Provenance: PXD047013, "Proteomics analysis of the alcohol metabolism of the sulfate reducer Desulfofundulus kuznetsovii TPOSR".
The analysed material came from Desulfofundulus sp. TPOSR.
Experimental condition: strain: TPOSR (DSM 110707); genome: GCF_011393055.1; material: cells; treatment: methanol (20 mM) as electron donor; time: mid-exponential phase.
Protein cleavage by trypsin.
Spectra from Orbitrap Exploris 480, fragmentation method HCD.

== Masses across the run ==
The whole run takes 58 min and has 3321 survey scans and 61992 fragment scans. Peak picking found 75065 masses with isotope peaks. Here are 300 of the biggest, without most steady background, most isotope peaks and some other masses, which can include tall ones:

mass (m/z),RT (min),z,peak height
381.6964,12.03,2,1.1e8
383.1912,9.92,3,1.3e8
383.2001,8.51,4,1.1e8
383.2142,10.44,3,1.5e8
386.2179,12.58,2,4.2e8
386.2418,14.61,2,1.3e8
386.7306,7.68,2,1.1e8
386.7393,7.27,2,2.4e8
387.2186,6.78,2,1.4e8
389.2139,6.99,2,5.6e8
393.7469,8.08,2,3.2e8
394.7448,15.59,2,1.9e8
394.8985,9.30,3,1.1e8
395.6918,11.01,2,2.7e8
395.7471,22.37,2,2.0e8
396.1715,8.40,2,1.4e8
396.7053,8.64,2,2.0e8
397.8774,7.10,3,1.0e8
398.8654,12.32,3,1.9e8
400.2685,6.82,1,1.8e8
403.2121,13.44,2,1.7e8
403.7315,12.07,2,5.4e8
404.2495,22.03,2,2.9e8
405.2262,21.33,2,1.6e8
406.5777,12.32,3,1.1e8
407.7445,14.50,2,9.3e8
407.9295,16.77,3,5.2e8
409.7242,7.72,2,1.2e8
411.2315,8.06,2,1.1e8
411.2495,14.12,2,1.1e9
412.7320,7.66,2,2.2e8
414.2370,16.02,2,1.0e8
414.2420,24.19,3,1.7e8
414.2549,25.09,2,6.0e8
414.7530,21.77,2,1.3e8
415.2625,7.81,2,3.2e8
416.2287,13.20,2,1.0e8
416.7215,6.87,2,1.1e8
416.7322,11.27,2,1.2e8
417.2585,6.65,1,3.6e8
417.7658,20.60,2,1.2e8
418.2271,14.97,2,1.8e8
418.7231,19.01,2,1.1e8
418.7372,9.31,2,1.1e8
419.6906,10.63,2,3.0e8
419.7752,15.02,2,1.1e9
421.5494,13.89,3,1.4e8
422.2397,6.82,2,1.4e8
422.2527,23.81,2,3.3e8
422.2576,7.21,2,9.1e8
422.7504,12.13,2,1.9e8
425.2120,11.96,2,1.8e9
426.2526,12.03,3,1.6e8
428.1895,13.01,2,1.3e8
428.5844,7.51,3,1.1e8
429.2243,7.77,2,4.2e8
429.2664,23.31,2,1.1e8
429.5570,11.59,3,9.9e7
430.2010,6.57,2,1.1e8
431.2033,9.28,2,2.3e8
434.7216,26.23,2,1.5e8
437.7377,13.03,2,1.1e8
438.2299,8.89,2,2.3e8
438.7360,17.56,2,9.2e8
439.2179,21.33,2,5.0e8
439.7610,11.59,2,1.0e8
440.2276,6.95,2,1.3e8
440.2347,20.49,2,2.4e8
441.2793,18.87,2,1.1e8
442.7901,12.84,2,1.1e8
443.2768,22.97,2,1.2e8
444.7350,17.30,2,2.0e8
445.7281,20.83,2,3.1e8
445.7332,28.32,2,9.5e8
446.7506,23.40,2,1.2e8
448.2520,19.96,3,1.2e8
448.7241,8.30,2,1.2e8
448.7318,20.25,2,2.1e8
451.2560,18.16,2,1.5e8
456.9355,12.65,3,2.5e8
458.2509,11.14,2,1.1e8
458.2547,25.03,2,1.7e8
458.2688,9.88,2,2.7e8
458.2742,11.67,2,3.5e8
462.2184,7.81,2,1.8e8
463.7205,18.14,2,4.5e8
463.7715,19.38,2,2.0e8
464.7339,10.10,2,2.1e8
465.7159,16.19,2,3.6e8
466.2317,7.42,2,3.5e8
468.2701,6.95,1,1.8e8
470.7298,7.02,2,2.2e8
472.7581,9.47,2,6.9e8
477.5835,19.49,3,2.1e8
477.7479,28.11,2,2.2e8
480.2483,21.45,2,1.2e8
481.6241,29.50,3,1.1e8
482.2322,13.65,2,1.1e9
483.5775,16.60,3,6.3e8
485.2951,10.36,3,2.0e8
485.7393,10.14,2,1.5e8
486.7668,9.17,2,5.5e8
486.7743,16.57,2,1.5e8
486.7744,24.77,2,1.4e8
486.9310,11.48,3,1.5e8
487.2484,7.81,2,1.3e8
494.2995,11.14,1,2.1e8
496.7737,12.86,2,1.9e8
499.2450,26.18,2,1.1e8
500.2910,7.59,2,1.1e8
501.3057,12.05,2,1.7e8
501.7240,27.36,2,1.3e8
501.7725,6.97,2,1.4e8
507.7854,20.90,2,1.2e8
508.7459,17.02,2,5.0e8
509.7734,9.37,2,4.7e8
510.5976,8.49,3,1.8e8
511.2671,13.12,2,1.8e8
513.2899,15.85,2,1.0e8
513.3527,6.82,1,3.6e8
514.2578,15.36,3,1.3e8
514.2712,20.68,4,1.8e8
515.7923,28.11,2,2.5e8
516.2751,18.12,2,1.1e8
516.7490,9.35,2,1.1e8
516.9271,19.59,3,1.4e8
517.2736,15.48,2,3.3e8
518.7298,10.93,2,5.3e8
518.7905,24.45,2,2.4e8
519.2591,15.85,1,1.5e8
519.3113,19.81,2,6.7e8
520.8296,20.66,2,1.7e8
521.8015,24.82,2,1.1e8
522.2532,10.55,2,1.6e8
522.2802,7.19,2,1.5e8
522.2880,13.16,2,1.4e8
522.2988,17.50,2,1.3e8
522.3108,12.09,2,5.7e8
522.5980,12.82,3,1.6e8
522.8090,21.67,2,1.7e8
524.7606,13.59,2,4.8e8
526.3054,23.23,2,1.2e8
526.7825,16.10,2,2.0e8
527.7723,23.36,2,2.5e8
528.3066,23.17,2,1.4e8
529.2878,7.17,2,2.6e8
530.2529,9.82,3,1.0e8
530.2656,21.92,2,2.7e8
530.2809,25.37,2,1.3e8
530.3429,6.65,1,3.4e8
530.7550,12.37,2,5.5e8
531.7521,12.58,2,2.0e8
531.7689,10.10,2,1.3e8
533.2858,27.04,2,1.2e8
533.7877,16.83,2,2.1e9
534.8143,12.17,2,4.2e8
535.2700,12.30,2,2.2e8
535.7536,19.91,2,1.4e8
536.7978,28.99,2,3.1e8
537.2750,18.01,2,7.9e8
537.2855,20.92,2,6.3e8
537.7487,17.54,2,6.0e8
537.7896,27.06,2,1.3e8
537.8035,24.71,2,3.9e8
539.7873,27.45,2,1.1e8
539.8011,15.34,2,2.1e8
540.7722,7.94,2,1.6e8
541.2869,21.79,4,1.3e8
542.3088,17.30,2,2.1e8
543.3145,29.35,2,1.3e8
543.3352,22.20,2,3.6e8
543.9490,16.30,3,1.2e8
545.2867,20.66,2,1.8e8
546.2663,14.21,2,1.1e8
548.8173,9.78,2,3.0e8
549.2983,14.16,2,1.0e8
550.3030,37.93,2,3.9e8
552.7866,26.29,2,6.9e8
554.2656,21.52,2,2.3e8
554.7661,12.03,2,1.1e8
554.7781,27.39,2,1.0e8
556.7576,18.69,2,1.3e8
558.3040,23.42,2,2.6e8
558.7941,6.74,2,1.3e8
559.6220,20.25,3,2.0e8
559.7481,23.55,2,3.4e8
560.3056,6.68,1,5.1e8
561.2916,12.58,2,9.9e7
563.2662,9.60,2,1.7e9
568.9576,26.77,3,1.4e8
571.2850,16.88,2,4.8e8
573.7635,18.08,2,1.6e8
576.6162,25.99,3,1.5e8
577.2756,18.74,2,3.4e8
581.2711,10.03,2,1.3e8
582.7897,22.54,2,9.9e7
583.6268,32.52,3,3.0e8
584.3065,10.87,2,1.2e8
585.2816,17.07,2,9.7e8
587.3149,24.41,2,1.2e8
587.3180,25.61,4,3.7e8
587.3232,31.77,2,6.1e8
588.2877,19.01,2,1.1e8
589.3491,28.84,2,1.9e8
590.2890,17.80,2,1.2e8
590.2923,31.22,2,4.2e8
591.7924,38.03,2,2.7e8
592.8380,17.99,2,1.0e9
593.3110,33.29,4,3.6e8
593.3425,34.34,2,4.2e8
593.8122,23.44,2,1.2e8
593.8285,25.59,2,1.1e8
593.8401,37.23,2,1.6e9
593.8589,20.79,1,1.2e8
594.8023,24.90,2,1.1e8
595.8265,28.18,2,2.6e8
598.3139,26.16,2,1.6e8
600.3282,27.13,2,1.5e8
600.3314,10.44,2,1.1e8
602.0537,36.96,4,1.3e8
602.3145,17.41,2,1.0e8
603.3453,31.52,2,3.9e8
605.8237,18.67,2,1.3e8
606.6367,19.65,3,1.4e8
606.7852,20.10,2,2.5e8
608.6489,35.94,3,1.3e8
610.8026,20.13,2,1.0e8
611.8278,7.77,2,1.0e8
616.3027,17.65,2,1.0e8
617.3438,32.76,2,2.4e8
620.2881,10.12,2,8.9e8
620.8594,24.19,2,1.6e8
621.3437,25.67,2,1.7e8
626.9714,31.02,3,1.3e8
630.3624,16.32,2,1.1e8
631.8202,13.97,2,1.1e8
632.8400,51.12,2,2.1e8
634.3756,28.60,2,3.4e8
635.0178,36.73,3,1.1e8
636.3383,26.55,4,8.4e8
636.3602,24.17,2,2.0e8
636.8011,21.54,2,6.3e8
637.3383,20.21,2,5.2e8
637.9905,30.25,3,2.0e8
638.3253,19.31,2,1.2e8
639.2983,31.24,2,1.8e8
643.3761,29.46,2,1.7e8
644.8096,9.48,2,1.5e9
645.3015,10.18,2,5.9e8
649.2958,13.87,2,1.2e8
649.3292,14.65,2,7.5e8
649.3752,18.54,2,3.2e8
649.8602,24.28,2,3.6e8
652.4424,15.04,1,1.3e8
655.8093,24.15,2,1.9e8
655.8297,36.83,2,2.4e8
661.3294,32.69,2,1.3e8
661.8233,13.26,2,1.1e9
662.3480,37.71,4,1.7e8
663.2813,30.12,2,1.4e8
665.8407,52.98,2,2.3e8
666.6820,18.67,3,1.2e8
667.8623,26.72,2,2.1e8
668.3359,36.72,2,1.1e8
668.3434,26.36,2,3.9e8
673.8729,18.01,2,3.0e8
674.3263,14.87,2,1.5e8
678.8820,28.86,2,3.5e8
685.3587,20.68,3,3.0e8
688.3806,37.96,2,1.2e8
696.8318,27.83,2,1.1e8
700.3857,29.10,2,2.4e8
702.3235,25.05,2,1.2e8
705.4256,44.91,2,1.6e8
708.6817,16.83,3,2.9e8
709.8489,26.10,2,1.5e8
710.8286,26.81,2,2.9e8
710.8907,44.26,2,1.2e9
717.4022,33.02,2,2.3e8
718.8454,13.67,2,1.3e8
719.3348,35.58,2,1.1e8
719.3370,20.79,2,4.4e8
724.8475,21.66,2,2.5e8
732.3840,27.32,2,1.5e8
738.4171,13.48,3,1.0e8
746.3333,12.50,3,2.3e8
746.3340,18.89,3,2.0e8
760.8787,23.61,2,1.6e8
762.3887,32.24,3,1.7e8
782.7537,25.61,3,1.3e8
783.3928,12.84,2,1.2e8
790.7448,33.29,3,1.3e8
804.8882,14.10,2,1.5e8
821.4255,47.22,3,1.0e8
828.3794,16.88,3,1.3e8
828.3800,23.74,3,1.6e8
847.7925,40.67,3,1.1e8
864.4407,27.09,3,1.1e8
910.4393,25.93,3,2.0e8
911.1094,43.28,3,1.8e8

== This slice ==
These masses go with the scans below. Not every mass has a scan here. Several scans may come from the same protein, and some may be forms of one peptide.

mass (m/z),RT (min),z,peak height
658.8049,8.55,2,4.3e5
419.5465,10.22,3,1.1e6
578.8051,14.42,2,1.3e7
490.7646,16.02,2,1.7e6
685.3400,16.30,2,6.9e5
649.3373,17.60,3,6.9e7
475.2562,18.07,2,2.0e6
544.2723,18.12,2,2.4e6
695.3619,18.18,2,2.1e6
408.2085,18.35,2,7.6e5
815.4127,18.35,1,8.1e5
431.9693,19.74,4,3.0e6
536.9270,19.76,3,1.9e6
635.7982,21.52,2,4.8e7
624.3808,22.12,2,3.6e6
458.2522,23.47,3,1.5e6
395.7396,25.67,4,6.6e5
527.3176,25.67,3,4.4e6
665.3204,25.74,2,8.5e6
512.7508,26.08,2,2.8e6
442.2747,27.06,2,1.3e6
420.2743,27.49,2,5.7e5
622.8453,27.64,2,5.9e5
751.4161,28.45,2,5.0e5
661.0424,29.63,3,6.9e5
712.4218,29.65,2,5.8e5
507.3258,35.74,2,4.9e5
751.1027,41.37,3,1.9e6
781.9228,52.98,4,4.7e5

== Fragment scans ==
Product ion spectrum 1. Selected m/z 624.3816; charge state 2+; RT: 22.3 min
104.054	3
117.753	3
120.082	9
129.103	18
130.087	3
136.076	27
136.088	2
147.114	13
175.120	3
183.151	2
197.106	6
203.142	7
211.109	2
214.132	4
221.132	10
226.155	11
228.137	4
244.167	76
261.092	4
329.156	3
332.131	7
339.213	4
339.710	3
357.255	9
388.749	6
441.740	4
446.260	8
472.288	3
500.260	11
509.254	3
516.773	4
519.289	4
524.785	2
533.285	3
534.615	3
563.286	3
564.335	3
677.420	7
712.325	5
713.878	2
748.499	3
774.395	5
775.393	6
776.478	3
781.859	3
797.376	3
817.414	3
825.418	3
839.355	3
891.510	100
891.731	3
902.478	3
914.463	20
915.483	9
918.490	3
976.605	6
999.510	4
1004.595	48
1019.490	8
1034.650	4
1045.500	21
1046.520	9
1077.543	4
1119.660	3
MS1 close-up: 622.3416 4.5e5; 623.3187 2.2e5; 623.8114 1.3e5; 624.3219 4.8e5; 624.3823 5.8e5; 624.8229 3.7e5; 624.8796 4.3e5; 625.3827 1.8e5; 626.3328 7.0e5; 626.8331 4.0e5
Likeliest peptide: GRPGPVLVDIPK
Confidence in the match: 75%
Could also be: GRPGPVLVDLPK - 20%
The I/L forms fit the peaks equally well.
From: Acetolactate synthase (SAMN02745219_01104, A0A1M6E5E3, Desulfofundulus thermosubterraneus)
Annotated peaks, assuming the first:
129.103: y1-H2O
130.087: y1-NH3
147.114: y1
197.106: b2-NH3
214.132: b2
244.167: y2
339.213: b7++
357.255: y3
388.749: b8++
446.260: b9++
472.288: y4
564.335: b6
677.420: b7
776.478: b8
891.510: b9
976.605: a10
1004.595: b10
1034.650: y10

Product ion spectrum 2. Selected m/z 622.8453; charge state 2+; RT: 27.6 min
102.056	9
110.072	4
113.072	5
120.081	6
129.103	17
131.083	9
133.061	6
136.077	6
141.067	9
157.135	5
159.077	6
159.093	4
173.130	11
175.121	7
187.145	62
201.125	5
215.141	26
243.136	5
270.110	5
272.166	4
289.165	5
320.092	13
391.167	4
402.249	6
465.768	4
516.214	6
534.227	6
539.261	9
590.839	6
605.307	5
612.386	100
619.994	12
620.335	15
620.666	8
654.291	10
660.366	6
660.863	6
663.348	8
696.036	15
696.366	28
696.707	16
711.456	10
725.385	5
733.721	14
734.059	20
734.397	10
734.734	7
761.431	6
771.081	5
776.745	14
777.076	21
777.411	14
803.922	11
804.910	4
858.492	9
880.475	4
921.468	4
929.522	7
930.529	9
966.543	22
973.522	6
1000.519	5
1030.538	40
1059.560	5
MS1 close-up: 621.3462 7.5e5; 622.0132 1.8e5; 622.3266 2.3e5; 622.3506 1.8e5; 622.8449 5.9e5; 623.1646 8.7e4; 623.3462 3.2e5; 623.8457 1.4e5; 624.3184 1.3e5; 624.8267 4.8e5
Likeliest peptide: TLGDM[+15.9949]VPILNR
Confidence in the match: 90%
Could also be: none found
From: Acetyl-CoA synthase (SAMN02745219_00984, A0A1M6DNG1, Desulfofundulus thermosubterraneus)
Annotated peaks:
175.121: y1
187.145: a2
215.141: b2
272.166: b3
289.165: y2
320.092: int(GDM[+15.9949])
402.249: y3
516.214: b5-H2O
534.227: b5
590.839: prec-CH4SO++
612.386: y5
711.456: y6
858.492: y7
966.543: y9-CH4SO
973.522: y8
1030.538: y9

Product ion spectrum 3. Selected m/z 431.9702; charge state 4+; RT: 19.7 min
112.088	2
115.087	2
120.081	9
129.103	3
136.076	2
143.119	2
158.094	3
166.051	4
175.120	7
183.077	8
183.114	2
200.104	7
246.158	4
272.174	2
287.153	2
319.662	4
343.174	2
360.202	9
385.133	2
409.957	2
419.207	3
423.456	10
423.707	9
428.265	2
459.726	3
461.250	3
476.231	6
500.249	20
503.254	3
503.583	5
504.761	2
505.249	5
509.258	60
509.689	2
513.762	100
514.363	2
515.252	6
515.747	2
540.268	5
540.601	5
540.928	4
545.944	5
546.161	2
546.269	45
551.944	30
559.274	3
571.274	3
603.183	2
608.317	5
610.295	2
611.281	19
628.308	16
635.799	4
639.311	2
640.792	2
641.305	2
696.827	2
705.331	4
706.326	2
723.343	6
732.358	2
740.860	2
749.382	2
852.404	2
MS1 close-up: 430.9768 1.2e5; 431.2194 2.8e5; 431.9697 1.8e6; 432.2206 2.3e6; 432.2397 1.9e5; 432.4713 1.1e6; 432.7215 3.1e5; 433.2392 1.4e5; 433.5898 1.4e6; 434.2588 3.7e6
Likeliest peptide: AQVREDFRDFTNAR
Confidence in the match: 99%
Could also be: none found
From: Acetyl-CoA synthase (SAMN02745219_00984, A0A1M6DNG1, Desulfofundulus thermosubterraneus)
Annotated peaks:
112.088: Imm-R-NH3
120.081: Imm-F
158.094: y1-NH3
175.120: y1
183.077: b2-NH3
200.104: b2
246.158: y2
343.174: y3-NH3
360.202: y3
419.207: int(DFR)
423.707: b7++
461.250: y4
476.231: y11+++
500.249: int(VRED)
504.761: y8-H2O++
505.249: y8-NH3++
509.258: y12+++
513.762: y8++
551.944: y13+++
559.274: b9++
571.274: y9++
608.317: y5
635.799: y10++
705.331: y6-H2O
706.326: y6-NH3
723.343: y6

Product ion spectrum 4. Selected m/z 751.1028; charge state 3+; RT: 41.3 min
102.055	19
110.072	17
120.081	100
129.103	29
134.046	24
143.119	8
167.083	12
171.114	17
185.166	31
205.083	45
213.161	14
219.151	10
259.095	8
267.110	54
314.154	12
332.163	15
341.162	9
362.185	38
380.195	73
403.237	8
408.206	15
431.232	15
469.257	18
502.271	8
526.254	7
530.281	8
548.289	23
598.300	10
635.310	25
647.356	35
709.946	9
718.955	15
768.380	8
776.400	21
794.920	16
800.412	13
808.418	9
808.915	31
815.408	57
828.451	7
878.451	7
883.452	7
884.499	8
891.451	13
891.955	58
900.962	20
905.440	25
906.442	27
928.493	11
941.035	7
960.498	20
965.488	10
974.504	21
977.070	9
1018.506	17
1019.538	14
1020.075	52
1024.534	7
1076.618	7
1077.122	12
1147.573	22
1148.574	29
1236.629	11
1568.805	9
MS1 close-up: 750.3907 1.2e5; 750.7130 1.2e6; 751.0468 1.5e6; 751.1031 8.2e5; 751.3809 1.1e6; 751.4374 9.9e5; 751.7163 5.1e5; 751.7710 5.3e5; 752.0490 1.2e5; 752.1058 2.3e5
Likeliest peptide: VLSALIERLEAKLPGAWQEK
Confidence in the match: 90%
Could also be: none found
From: Acetolactate synthase (SAMN02745219_01104, A0A1M6E5E3, Desulfofundulus thermosubterraneus)
Annotated peaks:
102.055: Imm-E
129.103: y1-H2O
185.166: a2
213.161: b2
408.206: y7++
709.946: b13-H2O++
718.955: b13++
815.408: y7
884.499: y15++
928.493: y8
941.035: y16++
1020.075: y18++
1076.618: y19++
1077.122: y19++ isotope

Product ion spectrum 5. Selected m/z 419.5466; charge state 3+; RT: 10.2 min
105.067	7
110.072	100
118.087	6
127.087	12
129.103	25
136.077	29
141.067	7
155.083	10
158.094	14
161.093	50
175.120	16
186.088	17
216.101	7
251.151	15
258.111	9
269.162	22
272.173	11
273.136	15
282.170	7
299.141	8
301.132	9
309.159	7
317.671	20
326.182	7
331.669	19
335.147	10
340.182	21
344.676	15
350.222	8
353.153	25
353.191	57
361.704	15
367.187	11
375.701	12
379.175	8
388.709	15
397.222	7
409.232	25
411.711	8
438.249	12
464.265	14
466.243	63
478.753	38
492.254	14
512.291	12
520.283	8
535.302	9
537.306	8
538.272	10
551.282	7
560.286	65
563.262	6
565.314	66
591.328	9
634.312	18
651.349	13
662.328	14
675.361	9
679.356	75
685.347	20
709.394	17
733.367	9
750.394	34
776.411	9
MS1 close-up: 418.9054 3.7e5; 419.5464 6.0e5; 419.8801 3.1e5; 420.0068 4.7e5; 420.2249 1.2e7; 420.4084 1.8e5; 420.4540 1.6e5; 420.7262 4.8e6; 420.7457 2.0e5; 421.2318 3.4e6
Likeliest peptide: HYYTYTRPR
Confidence in the match: 99%
Could also be: none found
From: Acetolactate synthase (SAMN02745219_01104, A0A1M6E5E3, Desulfofundulus thermosubterraneus)
Annotated peaks:
110.072: Imm-H
136.077: Imm-Y
158.094: y1-NH3
175.120: y1
272.173: y2
273.136: a2
301.132: b2
388.709: y6-NH3++
397.222: y6++
478.753: y7++
512.291: y4-NH3
551.282: y8-H2O++
560.286: y8++
675.361: y5-NH3
776.411: y6-NH3

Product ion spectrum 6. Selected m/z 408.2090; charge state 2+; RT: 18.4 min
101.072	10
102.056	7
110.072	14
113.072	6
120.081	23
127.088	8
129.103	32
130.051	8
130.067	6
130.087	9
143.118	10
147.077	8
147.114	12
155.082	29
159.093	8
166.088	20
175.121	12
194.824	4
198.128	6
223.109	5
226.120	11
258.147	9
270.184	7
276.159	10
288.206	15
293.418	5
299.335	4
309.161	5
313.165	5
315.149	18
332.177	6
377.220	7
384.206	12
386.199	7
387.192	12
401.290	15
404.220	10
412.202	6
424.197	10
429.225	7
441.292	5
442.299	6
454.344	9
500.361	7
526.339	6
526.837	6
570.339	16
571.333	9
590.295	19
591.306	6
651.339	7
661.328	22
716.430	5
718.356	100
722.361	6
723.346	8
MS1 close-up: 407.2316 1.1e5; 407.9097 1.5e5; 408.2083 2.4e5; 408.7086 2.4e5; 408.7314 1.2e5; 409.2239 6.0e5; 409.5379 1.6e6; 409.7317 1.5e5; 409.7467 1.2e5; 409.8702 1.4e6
Likeliest peptide: PGAWQEK
Confidence in the match: 99%
Could also be: none found
From: Acetolactate synthase (SAMN02745219_01104, A0A1M6E5E3, Desulfofundulus thermosubterraneus)
Annotated peaks:
101.072: Imm-Q
102.056: Imm-E
127.088: a2
129.103: y1-H2O
130.087: y1-NH3
147.114: y1
155.082: b2
159.093: Imm-W
198.128: a3
226.120: b3
258.147: y2-H2O
276.159: y2
315.149: int(WQ)
384.206: a4
386.199: y3-H2O
387.192: y3-NH3
404.220: y3
412.202: b4
590.295: y4
661.328: y5
718.356: y6

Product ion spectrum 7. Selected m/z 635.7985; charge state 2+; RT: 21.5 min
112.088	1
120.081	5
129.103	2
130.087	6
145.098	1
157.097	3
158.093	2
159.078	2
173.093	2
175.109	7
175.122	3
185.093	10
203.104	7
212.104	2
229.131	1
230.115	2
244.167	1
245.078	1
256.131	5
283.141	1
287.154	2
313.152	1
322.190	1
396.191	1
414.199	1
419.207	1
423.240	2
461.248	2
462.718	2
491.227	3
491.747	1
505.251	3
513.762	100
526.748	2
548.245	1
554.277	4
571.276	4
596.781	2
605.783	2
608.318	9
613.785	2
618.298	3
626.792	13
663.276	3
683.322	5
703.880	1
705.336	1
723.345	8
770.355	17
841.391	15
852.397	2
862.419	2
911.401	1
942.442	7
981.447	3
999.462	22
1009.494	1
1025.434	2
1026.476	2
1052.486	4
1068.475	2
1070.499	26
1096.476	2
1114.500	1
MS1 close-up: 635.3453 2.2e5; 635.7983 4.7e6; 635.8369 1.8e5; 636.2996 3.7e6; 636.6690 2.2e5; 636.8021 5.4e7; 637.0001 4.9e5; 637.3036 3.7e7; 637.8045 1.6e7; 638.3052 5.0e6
Relative to scan 3, the neutral mass is about 454.27 Da lighter. The peaks in common include that scan's y1, y4, y5, y6, y8++ and y9++.
Likeliest peptide: EDFRDFTNAR
Confidence in the match: 99%
Could also be: none found
From: Acetyl-CoA synthase (SAMN02745219_00984, A0A1M6DNG1, Desulfofundulus thermosubterraneus)
Annotated peaks:
112.088: Imm-R-NH3
120.081: Imm-F
158.093: y1-NH3
175.122: y1
229.131: y2-NH3
245.078: b2
419.207: int(DFR)
461.248: y4
505.251: y8-NH3++
513.762: y8++
548.245: b4
571.276: y9++
608.318: y5
626.792: prec-H2O++
663.276: b5
705.336: y6-H2O
723.345: y6
862.419: y7-NH3
911.401: b7
1009.494: y8-NH3
1025.434: b8
1068.475: a9
1096.476: b9

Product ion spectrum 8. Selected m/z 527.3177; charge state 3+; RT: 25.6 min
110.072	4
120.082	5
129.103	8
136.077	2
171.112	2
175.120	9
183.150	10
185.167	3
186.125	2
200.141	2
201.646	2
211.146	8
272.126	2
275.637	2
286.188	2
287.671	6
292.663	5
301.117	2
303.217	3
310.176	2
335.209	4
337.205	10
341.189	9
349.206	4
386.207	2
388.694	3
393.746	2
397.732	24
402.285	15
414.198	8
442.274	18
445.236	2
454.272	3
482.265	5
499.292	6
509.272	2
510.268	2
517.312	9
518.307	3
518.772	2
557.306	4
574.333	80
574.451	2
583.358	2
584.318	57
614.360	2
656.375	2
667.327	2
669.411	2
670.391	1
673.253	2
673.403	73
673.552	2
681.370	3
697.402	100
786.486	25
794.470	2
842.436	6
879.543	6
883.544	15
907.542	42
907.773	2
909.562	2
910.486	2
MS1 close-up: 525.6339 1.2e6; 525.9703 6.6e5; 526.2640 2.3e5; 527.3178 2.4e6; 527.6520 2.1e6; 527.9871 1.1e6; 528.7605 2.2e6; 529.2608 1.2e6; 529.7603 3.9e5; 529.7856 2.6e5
Likeliest peptide: NVRVDIPLVGDVKR
Confidence in the match: 99%
Could also be: none found
From: Acetolactate synthase (SAMN02745219_01104, A0A1M6E5E3, Desulfofundulus thermosubterraneus)
Annotated peaks:
175.120: y1
183.150: int(IP-CO)
186.125: a2
201.646: y3++
211.146: int(IP)
272.126: int(VGD)
286.188: y2-NH3
287.671: y5++
292.663: b5++
303.217: y2
337.205: y6++
349.206: b6++
393.746: y7++
397.732: b7++
402.285: y3
442.274: y8++
454.272: b8++
482.265: int(PLVGD)
517.312: y4
557.306: y5-NH3
574.333: y5
584.318: b5
656.375: y6-NH3
669.411: a6
673.403: y6
697.402: b6
786.486: y7
879.543: a8
883.544: y8
907.542: b8

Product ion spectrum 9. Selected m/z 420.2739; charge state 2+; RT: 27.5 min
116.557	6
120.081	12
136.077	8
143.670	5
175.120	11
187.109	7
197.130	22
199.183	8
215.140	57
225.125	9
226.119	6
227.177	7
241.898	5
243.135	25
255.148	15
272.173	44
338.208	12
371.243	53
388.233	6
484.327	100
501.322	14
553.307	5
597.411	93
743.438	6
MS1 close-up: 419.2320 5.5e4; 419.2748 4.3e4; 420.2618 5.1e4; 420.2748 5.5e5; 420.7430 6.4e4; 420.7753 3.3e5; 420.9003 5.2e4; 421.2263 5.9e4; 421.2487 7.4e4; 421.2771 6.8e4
Likeliest peptide: LELIVPR
Confidence in the match: 90%
Could also be: none found
From: DRTGG domain-containing protein (SAMN02745219_01242, A0A1M6EMC6, Desulfofundulus thermosubterraneus)
Annotated peaks:
175.120: y1
197.130: int(VP)
199.183: int(LI-CO)
215.140: a2
225.125: b2-H2O
227.177: int(LI)
243.135: b2
255.148: y2-NH3
272.173: y2
338.208: b3-H2O
371.243: y3
484.327: y4
597.411: y5

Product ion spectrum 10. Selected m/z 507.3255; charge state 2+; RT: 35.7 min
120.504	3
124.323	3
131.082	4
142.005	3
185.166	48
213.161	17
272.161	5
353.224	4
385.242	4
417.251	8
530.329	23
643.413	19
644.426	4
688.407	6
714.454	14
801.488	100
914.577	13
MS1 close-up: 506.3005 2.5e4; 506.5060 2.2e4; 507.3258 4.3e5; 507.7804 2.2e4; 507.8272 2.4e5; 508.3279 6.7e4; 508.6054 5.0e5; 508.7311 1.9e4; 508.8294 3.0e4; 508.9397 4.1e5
Likeliest peptide: VLSALIERL
Confidence in the match: 99%
Could also be: none found
From: Acetolactate synthase (SAMN02745219_01104, A0A1M6E5E3, Desulfofundulus thermosubterraneus)
Annotated peaks:
185.166: a2
213.161: b2
272.161: int(LSA)
353.224: b4-H2O
417.251: y3
530.329: y4
643.413: y5
714.454: y6
801.488: y7
914.577: y8

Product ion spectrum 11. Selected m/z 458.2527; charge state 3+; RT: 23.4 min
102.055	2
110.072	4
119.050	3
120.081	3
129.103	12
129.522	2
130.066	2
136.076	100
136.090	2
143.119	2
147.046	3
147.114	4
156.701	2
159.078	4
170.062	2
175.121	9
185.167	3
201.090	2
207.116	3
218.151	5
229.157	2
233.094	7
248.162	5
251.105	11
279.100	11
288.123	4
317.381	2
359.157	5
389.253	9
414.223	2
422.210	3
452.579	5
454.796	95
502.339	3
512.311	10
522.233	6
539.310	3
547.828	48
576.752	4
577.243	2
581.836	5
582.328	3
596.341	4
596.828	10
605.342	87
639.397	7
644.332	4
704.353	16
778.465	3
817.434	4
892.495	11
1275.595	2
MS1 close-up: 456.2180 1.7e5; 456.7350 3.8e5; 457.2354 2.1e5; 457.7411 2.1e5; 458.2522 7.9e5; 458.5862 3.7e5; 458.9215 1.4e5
Likeliest peptide: YDADIRHILTR
Confidence in the match: 99%
Could also be: none found
From: Acetolactate synthase (SAMN02745219_01104, A0A1M6E5E3, Desulfofundulus thermosubterraneus)
Annotated peaks:
110.072: Imm-H
136.076: Imm-Y
175.121: y1
251.105: a2
279.100: b2
389.253: y3
452.579: prec-NH3+++
454.796: y7++
502.339: y4
512.311: y8++
539.310: y9-NH3++
547.828: y9++
596.341: y10-H2O++
596.828: y10-NH3++
605.342: y10++
639.397: y5

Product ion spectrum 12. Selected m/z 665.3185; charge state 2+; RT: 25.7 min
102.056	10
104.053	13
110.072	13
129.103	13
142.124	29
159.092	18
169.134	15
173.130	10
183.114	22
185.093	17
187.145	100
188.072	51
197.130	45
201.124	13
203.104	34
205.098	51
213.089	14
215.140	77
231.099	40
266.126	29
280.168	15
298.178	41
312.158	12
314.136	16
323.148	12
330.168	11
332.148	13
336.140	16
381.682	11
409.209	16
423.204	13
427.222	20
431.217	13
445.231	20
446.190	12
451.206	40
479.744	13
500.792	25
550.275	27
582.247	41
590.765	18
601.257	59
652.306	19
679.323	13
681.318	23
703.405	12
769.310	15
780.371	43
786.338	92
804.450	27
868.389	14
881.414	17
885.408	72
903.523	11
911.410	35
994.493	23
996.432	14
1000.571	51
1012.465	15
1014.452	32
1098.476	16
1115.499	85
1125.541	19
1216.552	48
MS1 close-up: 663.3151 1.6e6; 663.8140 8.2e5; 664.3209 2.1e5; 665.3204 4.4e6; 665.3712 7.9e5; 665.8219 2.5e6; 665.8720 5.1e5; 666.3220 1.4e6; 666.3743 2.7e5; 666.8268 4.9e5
Likeliest peptide: ITTEVGQHQMW
Confidence in the match: 99%
Could also be: none found
From: Acetolactate synthase (SAMN02745219_01104, A0A1M6E5E3, Desulfofundulus thermosubterraneus)
Annotated peaks:
102.056: Imm-E
104.053: Imm-M
110.072: Imm-H
159.092: Imm-W
185.093: int(TT-H2O)
187.145: a2
197.130: b2-H2O
203.104: int(TT)
205.098: y1
213.089: int(TE-H2O)
215.140: b2
231.099: int(TE)
266.126: int(QH)
298.178: b3-H2O
312.158: int(TEV-H2O)
314.136: int(TTE-H2O)
323.148: int(GQH)
330.168: int(TEV)
332.148: int(TTE)
336.140: y2
427.222: b4-H2O
431.217: int(TTEV)
445.231: b4
446.190: y3-H2O
451.206: int(GQHQ)
601.257: y4
769.310: y6-NH3
786.338: y6
868.389: y7-NH3
885.408: y7
994.493: b9
996.432: y8-H2O
1014.452: y8
1098.476: y9-NH3
1115.499: y9
1125.541: b10
1216.552: y10

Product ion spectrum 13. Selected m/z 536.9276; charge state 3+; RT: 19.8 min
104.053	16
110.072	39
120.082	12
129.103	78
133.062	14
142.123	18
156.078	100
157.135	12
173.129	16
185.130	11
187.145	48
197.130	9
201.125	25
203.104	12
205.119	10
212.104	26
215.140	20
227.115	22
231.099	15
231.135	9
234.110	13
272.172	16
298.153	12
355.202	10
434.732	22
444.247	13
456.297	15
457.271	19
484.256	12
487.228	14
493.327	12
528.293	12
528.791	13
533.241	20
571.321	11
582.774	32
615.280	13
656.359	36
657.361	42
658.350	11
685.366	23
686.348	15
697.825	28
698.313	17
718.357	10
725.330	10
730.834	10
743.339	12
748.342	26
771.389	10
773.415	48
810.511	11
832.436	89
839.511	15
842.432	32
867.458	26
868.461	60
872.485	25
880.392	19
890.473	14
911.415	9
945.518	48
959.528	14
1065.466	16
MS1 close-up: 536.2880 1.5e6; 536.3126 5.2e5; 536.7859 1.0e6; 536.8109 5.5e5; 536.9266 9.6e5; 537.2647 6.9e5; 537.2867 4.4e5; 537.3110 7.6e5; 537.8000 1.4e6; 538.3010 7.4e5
Relative to scan 12, this peptide measures about 279.14 Da heavier. The peaks in common include that scan's b2. Moved by the same mass: scan 12's y2 to 615.280 (y5 here), y4 to 880.392 (y7 here), y6 to 1065.466 (y9 here).
Likeliest peptide: ITTEVGQHQMWAAH
Confidence in the match: 99%
Could also be: none found
From: Acetolactate synthase (SAMN02745219_01104, A0A1M6E5E3, Desulfofundulus thermosubterraneus)
Annotated peaks:
104.053: Imm-M
110.072: Imm-H
156.078: y1
187.145: a2
197.130: b2-H2O
215.140: b2
227.115: y2
298.153: y3
533.241: y9++
582.774: y10++
615.280: y5
697.825: y12++
743.339: y6
748.342: y13++
880.392: y7
1065.466: y9

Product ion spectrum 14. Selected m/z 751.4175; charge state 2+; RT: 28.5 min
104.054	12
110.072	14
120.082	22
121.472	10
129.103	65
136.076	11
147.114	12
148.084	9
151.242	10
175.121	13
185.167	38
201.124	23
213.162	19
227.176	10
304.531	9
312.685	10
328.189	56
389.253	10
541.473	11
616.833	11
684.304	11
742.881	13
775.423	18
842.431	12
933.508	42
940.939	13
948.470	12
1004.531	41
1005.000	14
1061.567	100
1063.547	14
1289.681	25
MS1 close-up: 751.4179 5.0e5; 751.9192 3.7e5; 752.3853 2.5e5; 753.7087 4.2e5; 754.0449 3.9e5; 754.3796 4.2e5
Likeliest peptide: LVDIGAGTSDIAITR
Confidence in the match: 99%
Could also be: none found
From: Cell division protein FtsA (SAMN02745219_00166, A0A1M6AJ47, Desulfofundulus thermosubterraneus)
Annotated peaks:
175.121: y1
185.167: a2
213.162: b2
328.189: b3
389.253: y3
933.508: y9
1004.531: y10
1061.567: y11
1289.681: y13

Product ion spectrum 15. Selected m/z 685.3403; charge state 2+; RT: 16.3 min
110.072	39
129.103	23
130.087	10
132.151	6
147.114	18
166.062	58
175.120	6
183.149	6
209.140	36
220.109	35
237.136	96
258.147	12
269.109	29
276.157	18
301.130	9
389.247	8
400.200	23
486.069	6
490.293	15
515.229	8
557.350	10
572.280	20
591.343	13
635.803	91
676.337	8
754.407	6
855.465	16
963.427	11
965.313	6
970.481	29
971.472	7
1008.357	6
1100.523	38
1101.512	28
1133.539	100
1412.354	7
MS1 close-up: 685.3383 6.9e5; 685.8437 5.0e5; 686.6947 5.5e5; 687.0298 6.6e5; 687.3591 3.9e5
Likeliest peptide: VHYDTYTTIEK
Confidence in the match: 99%
Could also be: none found
From: DRTGG domain-containing protein (SAMN02745219_01242, A0A1M6EMC6, Desulfofundulus thermosubterraneus)
Annotated peaks:
110.072: Imm-H
129.103: y1-H2O
130.087: y1-NH3
147.114: y1
209.140: a2
237.136: b2
258.147: y2-H2O
276.157: y2
301.130: int(HY)
389.247: y3
400.200: b3
490.293: y4
515.229: b4
591.343: y5
635.803: y10++
676.337: prec-H2O++
754.407: y6
855.465: y7
963.427: b8-H2O
970.481: y8
1133.539: y9

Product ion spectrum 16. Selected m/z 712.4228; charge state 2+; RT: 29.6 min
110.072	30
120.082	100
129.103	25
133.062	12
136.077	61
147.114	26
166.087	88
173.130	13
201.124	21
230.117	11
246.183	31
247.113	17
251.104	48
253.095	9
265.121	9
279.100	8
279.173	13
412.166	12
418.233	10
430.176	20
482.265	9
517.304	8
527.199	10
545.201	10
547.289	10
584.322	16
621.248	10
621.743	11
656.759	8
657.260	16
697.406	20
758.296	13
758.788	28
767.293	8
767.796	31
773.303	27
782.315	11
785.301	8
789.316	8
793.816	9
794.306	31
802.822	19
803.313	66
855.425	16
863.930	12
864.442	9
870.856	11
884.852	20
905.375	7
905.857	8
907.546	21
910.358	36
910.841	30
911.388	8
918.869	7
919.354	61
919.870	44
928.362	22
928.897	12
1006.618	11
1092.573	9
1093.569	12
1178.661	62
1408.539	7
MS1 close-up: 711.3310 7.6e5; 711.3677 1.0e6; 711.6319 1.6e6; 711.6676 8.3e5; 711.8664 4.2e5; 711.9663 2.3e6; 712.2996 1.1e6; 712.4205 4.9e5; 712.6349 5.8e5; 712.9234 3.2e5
Compared with scan 8, this peptide measures about 156.10 Da lighter. Recurring here: that scan's b5, b6 and b8. Shifted by that mass: that scan's y2 to 147.114 (y1 here), y3 to 246.183 (y2 here), y5 to 418.233 (y4 here), y6 to 517.304 (y5 here).
Likeliest peptide: NVRVDIPLVGDVK
Confidence in the match: 90%
Could also be: none found
From: Acetolactate synthase (SAMN02745219_01104, A0A1M6E5E3, Desulfofundulus thermosubterraneus)
Annotated peaks:
129.103: y1-H2O
147.114: y1
246.183: y2
418.233: y4
517.304: y5
584.322: b5
697.406: b6
907.546: b8
1006.618: b9
1178.661: b11

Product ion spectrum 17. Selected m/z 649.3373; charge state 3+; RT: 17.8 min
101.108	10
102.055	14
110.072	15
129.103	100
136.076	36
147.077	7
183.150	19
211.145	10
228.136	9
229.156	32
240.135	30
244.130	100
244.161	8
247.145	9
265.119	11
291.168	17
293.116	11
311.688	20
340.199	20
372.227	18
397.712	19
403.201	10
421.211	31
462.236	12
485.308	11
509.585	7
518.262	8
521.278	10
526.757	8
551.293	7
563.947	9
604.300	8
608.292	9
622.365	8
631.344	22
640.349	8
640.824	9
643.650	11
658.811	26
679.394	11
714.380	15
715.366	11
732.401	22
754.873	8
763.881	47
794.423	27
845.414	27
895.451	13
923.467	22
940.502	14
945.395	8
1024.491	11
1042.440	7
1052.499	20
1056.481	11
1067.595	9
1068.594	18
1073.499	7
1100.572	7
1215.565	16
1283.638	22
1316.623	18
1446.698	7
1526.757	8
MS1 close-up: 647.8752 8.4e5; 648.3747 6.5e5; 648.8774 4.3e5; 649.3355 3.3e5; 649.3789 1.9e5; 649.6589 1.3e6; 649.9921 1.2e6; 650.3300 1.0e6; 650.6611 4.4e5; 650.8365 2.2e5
Likeliest peptide: KEYPITYEENGHLKPQ
Confidence in the match: 90%
Could also be: none found
From: Acetolactate synthase (SAMN02745219_01104, A0A1M6E5E3, Desulfofundulus thermosubterraneus)
Annotated peaks:
101.108: a1
102.055: Imm-E
110.072: Imm-H
136.076: Imm-Y
147.077: y1
183.150: int(PI-CO)
211.145: int(PI)
240.135: b2-H2O
244.130: y2
265.119: int(TY)
293.116: int(EY)
311.688: y5++
340.199: y6++
372.227: y3
403.201: b3-H2O
421.211: b3
485.308: y4
518.262: b4
604.300: int(PITYE)
622.365: y5
631.344: b5
643.650: prec-NH3+++
679.394: y6
714.380: b6-H2O
715.366: b6-NH3
732.401: b6
754.873: y13-NH3++
895.451: b7
1024.491: b8

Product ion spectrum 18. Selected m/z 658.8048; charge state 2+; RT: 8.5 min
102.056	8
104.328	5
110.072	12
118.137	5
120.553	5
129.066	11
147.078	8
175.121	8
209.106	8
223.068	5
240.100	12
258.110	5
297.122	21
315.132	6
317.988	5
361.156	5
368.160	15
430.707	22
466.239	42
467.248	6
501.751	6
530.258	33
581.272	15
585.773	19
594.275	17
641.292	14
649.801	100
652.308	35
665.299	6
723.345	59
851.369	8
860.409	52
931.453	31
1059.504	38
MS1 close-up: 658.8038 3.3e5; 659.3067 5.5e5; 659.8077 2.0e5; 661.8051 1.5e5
Likeliest peptide: EQGAAHAADGYAR
Confidence in the match: 99%
Could also be: none found
From: Acetolactate synthase (SAMN02745219_01104, A0A1M6E5E3, Desulfofundulus thermosubterraneus)
Annotated peaks:
102.056: a1
110.072: Imm-H
129.066: int(GA)
175.121: y1
209.106: int(AH)
240.100: b2-H2O
258.110: b2
297.122: b3-H2O
315.132: b3
368.160: b4-H2O
430.707: y8++
466.239: y4
501.751: y10++
530.258: y11++
581.272: y5
585.773: y12-NH3++
594.275: y12++
649.801: prec-H2O++
652.308: y6
665.299: b7
723.345: y7
851.369: b9
860.409: y8
931.453: y9
1059.504: y11

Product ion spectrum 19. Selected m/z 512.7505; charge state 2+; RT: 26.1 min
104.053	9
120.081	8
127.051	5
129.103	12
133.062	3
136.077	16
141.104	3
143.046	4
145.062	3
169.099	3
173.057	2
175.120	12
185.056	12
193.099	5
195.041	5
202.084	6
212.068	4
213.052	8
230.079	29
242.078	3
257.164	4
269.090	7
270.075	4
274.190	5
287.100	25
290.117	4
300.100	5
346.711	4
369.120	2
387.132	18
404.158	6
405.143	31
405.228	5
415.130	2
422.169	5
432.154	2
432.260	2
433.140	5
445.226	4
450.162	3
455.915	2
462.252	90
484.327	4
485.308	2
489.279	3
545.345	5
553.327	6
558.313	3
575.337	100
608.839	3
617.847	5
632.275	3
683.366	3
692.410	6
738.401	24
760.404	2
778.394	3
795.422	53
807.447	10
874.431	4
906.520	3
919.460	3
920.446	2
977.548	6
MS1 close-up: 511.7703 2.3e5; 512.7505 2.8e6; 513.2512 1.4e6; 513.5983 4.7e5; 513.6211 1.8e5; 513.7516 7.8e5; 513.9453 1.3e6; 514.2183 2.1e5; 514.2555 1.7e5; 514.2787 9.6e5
Likeliest peptide: DNGYLGMVR
Confidence in the match: 99%
Could also be: none found
From: Acetolactate synthase (SAMN02745219_01104, A0A1M6E5E3, Desulfofundulus thermosubterraneus)
Annotated peaks:
104.053: Imm-M
136.077: Imm-Y
175.120: y1
202.084: a2
212.068: b2-H2O
213.052: b2-NH3
230.079: b2
257.164: y2-NH3
269.090: b3-H2O
270.075: b3-NH3
274.190: y2
287.100: b3
405.228: y3
422.169: a4
432.154: b4-H2O
433.140: b4-NH3
445.226: y4-NH3
450.162: b4
462.252: y4
558.313: y5-NH3
575.337: y5
738.401: y6
778.394: y7-NH3
795.422: y7

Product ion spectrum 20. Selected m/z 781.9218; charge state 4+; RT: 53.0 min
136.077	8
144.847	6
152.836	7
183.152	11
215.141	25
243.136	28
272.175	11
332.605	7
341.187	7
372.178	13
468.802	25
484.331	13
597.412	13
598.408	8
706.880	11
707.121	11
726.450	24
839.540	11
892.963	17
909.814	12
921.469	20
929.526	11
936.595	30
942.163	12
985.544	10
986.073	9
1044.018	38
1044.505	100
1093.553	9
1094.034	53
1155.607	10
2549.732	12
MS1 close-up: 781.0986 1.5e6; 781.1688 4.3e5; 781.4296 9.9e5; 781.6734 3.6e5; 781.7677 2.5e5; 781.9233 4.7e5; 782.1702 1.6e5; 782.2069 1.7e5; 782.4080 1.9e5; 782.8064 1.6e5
Likeliest peptide: GAERVDDDAVLMREVLGM[+15.9949]DVPLELIVPR picked at isotope +1
Confidence in the match: 35%
Could also be: GAERVDDDAVLM[+15.9949]REVLGMDVPLELIVPR picked at isotope +1 - 25%
The site of the modification is ambiguous.
From: DRTGG domain-containing protein (SAMN02745219_01242, A0A1M6EMC6, Desulfofundulus thermosubterraneus), if the peptide is right
Annotated peaks, assuming the first:
272.175: y2
372.178: b7++
468.802: y8++
484.331: y4
597.412: y5
726.450: y6
839.540: y7
936.595: y8

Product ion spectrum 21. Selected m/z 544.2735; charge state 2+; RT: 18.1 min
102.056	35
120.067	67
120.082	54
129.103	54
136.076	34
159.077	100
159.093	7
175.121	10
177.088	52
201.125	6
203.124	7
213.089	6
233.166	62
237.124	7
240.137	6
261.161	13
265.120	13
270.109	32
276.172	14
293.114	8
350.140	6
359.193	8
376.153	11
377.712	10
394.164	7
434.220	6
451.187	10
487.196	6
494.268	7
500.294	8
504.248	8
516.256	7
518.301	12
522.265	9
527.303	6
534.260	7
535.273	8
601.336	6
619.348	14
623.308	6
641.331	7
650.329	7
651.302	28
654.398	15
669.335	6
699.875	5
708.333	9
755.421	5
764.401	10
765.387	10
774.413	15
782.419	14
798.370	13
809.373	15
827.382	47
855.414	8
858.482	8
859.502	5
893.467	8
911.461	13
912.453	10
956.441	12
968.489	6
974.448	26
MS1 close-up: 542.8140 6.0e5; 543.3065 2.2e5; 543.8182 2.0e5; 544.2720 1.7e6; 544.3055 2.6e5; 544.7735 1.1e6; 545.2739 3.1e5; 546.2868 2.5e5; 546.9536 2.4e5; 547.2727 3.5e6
Likeliest peptide: LFKETYEGT
Confidence in the match: 99%
Could also be: none found
From: Acetyl-CoA synthase (SAMN02745219_00984, A0A1M6DNG1, Desulfofundulus thermosubterraneus)
Annotated peaks:
102.056: y1-H2O
120.067: y1
120.082: Imm-F
136.076: Imm-Y
159.077: y2-H2O
177.088: y2
233.166: a2
237.124: int(TY-CO)
261.161: b2
265.120: int(TY)
276.172: int(FK)
293.114: int(YE)
350.140: int(YEG)
359.193: int(KET)
376.153: int(ETY-H2O)
394.164: int(ETY)
451.187: y4-H2O
500.294: b4-H2O
518.301: b4
535.273: prec-H2O++
601.336: b5-H2O
619.348: b5
764.401: b6-H2O
765.387: b6-NH3
782.419: b6
809.373: y7-H2O
827.382: y7
911.461: b7
956.441: y8-H2O
968.489: b8
974.448: y8

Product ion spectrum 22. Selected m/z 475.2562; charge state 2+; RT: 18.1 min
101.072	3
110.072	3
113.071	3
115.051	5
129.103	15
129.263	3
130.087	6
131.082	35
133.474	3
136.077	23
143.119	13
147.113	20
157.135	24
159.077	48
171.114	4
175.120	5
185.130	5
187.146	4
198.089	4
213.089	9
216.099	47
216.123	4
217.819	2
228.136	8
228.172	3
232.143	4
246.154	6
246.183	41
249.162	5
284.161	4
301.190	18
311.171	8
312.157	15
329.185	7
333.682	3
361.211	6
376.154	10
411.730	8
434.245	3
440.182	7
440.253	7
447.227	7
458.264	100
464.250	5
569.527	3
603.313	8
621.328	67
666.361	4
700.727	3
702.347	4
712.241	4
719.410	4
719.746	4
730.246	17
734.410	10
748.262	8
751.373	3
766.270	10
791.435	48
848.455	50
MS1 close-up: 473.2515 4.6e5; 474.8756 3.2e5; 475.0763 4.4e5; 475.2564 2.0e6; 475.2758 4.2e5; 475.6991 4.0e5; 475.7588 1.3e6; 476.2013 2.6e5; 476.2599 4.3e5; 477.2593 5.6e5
Likeliest peptide: TGGLYPDVK
Confidence in the match: 99%
Could also be: none found
From: DRTGG domain-containing protein (SAMN02745219_01242, A0A1M6EMC6, Desulfofundulus thermosubterraneus)
Annotated peaks:
115.051: int(GG)
129.103: y1-H2O
130.087: y1-NH3
131.082: a2
136.077: Imm-Y
143.119: int(GL-CO)
147.113: y1
159.077: b2
171.114: int(GL)
198.089: b3-H2O
213.089: int(PD)
216.099: b3
228.136: int(GGL)
228.172: y2-H2O
246.183: y2
301.190: a4
311.171: y5++
312.157: int(PDV)
329.185: b4
361.211: y3
376.154: int(YPD)
440.253: y4-H2O
458.264: y4
603.313: y5-H2O
621.328: y5
734.410: y6
791.435: y7
848.455: y8

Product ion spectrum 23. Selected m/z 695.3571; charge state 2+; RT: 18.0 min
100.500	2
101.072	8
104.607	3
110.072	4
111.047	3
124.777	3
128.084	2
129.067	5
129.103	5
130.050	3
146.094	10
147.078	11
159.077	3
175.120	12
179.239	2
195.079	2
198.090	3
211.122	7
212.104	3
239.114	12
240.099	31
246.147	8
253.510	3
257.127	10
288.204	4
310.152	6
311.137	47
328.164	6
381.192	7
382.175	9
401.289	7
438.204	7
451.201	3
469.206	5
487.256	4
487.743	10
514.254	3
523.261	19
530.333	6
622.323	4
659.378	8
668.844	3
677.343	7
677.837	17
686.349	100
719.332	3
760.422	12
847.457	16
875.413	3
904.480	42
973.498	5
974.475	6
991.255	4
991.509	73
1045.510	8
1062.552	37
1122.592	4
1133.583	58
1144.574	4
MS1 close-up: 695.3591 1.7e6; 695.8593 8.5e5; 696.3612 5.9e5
Likeliest peptide: QQAASGSTEELLR
Confidence in the match: 99%
Could also be: none found
From: Holliday junction branch migration complex subunit RuvA (ruvA, A0A1M6H725, Desulfofundulus thermosubterraneus)
Annotated peaks:
101.072: a1
159.077: int(AS)
175.120: y1
239.114: b2-H2O
240.099: b2-NH3
257.127: b2
288.204: y2
310.152: b3-H2O
311.137: b3-NH3
328.164: b3
381.192: b4-H2O
382.175: b4-NH3
401.289: y3
469.206: b5-NH3
487.256: y9-H2O++
487.743: y9-NH3++
523.261: y10-NH3++
530.333: y4
622.323: y12-H2O++
659.378: y5
686.349: prec-H2O++
760.422: y6
847.457: y7
904.480: y8
973.498: y9-H2O
974.475: y9-NH3
991.509: y9
1045.510: y10-NH3
1062.552: y10
1133.583: y11

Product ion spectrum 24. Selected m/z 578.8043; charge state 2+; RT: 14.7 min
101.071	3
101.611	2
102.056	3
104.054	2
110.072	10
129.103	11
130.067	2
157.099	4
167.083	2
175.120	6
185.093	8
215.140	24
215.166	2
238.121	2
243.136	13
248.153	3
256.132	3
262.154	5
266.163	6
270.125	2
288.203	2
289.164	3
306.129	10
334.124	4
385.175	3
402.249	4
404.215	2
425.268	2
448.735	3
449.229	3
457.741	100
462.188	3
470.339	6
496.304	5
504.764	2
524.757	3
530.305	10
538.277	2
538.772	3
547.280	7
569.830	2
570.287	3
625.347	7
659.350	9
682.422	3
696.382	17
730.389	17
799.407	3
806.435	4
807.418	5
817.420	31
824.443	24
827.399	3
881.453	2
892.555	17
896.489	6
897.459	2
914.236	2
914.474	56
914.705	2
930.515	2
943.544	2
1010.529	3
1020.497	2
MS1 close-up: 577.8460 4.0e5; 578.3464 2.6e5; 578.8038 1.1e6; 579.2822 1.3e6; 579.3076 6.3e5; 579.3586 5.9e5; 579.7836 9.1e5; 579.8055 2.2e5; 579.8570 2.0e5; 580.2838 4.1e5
Likeliest peptide: LEPSAEQLNR
Confidence in the match: 99%
Could also be: none found
From: Acetolactate synthase (SAMN02745219_01104, A0A1M6E5E3, Desulfofundulus thermosubterraneus)
Annotated peaks:
101.071: Imm-Q
102.056: Imm-E
157.099: int(PS-CO)
167.083: int(PS-H2O)
175.120: y1
185.093: int(PS)
215.140: a2
238.121: int(PSA-H2O)
243.136: b2
256.132: int(PSA)
289.164: y2
385.175: int(EPSA)
402.249: y3
448.735: y8-H2O++
449.229: y8-NH3++
457.741: y8++
530.305: y4
570.287: prec-NH3++
659.350: y5
730.389: y6
799.407: y7-H2O
817.420: y7
914.474: y8

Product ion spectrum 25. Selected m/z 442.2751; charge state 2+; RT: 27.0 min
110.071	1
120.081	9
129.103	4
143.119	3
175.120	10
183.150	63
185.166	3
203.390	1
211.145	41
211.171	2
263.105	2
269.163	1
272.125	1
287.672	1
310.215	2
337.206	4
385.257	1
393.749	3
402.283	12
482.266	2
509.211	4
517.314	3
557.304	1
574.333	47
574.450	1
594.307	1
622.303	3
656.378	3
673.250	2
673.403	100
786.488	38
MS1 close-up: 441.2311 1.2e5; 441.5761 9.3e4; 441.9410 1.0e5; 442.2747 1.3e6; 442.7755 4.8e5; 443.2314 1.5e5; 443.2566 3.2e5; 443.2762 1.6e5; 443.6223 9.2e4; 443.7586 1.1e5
Compared with scan 8, the neutral mass is about 696.40 Da lighter. Shared peaks include that scan's y3, y4, y5, y5++, y6, y6++, y7 and y7++. Moved by the same mass: that scan's b8 to 211.145 (b2 here).
Likeliest peptide: PLVGDVKR
Confidence in the match: 99%
Could also be: none found
From: Acetolactate synthase (SAMN02745219_01104, A0A1M6E5E3, Desulfofundulus thermosubterraneus)
Annotated peaks:
175.120: y1
183.150: a2
211.145: b2
272.125: int(VGD)
287.672: y5++
310.215: b3
337.206: y6++
385.257: y3-NH3
393.749: y7++
402.283: y3
482.266: b5
517.314: y4
557.304: y5-NH3
574.333: y5
656.378: y6-NH3
673.403: y6
786.488: y7

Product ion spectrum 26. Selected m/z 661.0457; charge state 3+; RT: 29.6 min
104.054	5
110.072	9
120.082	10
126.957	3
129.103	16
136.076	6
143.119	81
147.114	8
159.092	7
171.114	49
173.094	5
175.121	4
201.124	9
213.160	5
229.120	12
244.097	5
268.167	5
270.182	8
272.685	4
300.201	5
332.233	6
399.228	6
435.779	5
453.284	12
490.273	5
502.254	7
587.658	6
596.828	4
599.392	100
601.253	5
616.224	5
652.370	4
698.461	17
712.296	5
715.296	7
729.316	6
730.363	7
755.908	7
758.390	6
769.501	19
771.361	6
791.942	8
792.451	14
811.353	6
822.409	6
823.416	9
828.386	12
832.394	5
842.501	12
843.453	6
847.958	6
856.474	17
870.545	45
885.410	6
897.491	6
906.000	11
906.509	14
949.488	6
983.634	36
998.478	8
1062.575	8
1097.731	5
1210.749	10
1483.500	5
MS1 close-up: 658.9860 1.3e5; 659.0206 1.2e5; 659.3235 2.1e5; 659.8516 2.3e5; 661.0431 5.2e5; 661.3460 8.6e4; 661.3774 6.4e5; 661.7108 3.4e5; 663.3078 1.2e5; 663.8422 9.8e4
Likeliest peptide: AVVEENENILTAVPGIGKK
Confidence in the match: 90%
Could also be: none found
From: Holliday junction branch migration complex subunit RuvA (ruvA, A0A1M6H725, Desulfofundulus thermosubterraneus)
Annotated peaks:
129.103: y1-H2O
143.119: a2
147.114: y1
171.114: b2
173.094: int(TA)
201.124: int(VE-CO)
229.120: int(VE)
244.097: int(EN)
268.167: int(AVP)
270.182: b3
300.201: y6++
332.233: y3
399.228: b4
435.779: y9++
453.284: int(PGIGK)
599.392: y6
698.461: y7
769.501: y8
771.361: b7
791.942: y15++
847.958: y16-NH3++
856.474: y16++
870.545: y9
885.410: b8
897.491: y17-NH3++
906.000: y17++
906.509: y17++ isotope
983.634: y10
998.478: b9
1210.749: y12

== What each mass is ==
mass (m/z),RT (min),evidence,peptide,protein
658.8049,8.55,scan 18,EQGAAHAADGYAR,Acetolactate synthase (A0A1M6E5E3)
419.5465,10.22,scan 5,HYYTYTRPR,Acetolactate synthase (A0A1M6E5E3)
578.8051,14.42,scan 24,LEPSAEQLNR,Acetolactate synthase (A0A1M6E5E3)
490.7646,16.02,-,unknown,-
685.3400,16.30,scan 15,VHYDTYTTIEK,DRTGG domain-containing protein (A0A1M6EMC6)
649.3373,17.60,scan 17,KEYPITYEENGHLKPQ,Acetolactate synthase (A0A1M6E5E3)
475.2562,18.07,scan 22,TGGLYPDVK,DRTGG domain-containing protein (A0A1M6EMC6)
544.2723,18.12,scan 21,LFKETYEGT,Acetyl-CoA synthase (A0A1M6DNG1)
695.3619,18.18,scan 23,QQAASGSTEELLR,ruvA
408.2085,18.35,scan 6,PGAWQEK,Acetolactate synthase (A0A1M6E5E3)
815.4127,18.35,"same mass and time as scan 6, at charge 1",PGAWQEK,Acetolactate synthase (A0A1M6E5E3)
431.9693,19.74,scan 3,AQVREDFRDFTNAR,Acetyl-CoA synthase (A0A1M6DNG1)
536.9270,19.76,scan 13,ITTEVGQHQMWAAH,Acetolactate synthase (A0A1M6E5E3)
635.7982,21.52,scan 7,EDFRDFTNAR,Acetyl-CoA synthase (A0A1M6DNG1)
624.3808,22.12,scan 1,GRPGPVLVDIPK (I or L uncertain),Acetolactate synthase (A0A1M6E5E3)
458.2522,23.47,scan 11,YDADIRHILTR,Acetolactate synthase (A0A1M6E5E3)
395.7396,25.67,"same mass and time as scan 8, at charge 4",NVRVDIPLVGDVKR,Acetolactate synthase (A0A1M6E5E3)
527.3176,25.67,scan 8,NVRVDIPLVGDVKR,Acetolactate synthase (A0A1M6E5E3)
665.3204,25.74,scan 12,ITTEVGQHQMW,Acetolactate synthase (A0A1M6E5E3)
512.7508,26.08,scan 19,DNGYLGMVR,Acetolactate synthase (A0A1M6E5E3)
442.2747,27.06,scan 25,PLVGDVKR,Acetolactate synthase (A0A1M6E5E3)
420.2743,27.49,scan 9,LELIVPR,DRTGG domain-containing protein (A0A1M6EMC6)
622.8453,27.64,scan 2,TLGDM[+15.9949]VPILNR,Acetyl-CoA synthase (A0A1M6DNG1)
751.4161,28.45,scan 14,LVDIGAGTSDIAITR,Cell division protein FtsA (A0A1M6AJ47)
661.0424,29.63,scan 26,AVVEENENILTAVPGIGKK,ruvA
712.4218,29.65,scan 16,NVRVDIPLVGDVK,Acetolactate synthase (A0A1M6E5E3)
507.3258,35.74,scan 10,VLSALIERL,Acetolactate synthase (A0A1M6E5E3)
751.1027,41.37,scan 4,VLSALIERLEAKLPGAWQEK,Acetolactate synthase (A0A1M6E5E3)
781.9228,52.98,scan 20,GAERVDDDAVLMREVLGM[+15.9949]DVPLELIVPR picked at isotope +1 (only a guess),"DRTGG domain-containing protein (A0A1M6EMC6), if the peptide is right"

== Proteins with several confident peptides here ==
- Scans 1, 4, 5, 6, 8, 10, 11, 12, 13, 16, 17, 18, 19, 24 and 25: 15 peptides of Acetolactate synthase (SAMN02745219_01104, A0A1M6E5E3, Desulfofundulus thermosubterraneus). These scans cover residues 37-47, 49-61, 150-161, 185-194, 309-342, 348-363, 379-400 and 462-470 of its 552 residues.
- Scans 2, 3, 7 and 21: 4 peptides of Acetyl-CoA synthase (SAMN02745219_00984, A0A1M6DNG1, Desulfofundulus thermosubterraneus). These scans cover residues 24-32, 78-88 and 91-104 of its 145 residues.
- Scans 9, 15 and 22: 3 peptides of DRTGG domain-containing protein (SAMN02745219_01242, A0A1M6EMC6, Desulfofundulus thermosubterraneus). These scans cover residues 65-71, 279-287 and 302-312 of its 349 residues. Scan 20 may belong here too.
- Scans 23 and 26: 2 peptides of Holliday junction branch migration complex subunit RuvA (ruvA, A0A1M6H725, Desulfofundulus thermosubterraneus). These scans cover residues 101-119 and 180-192 of its 204 residues.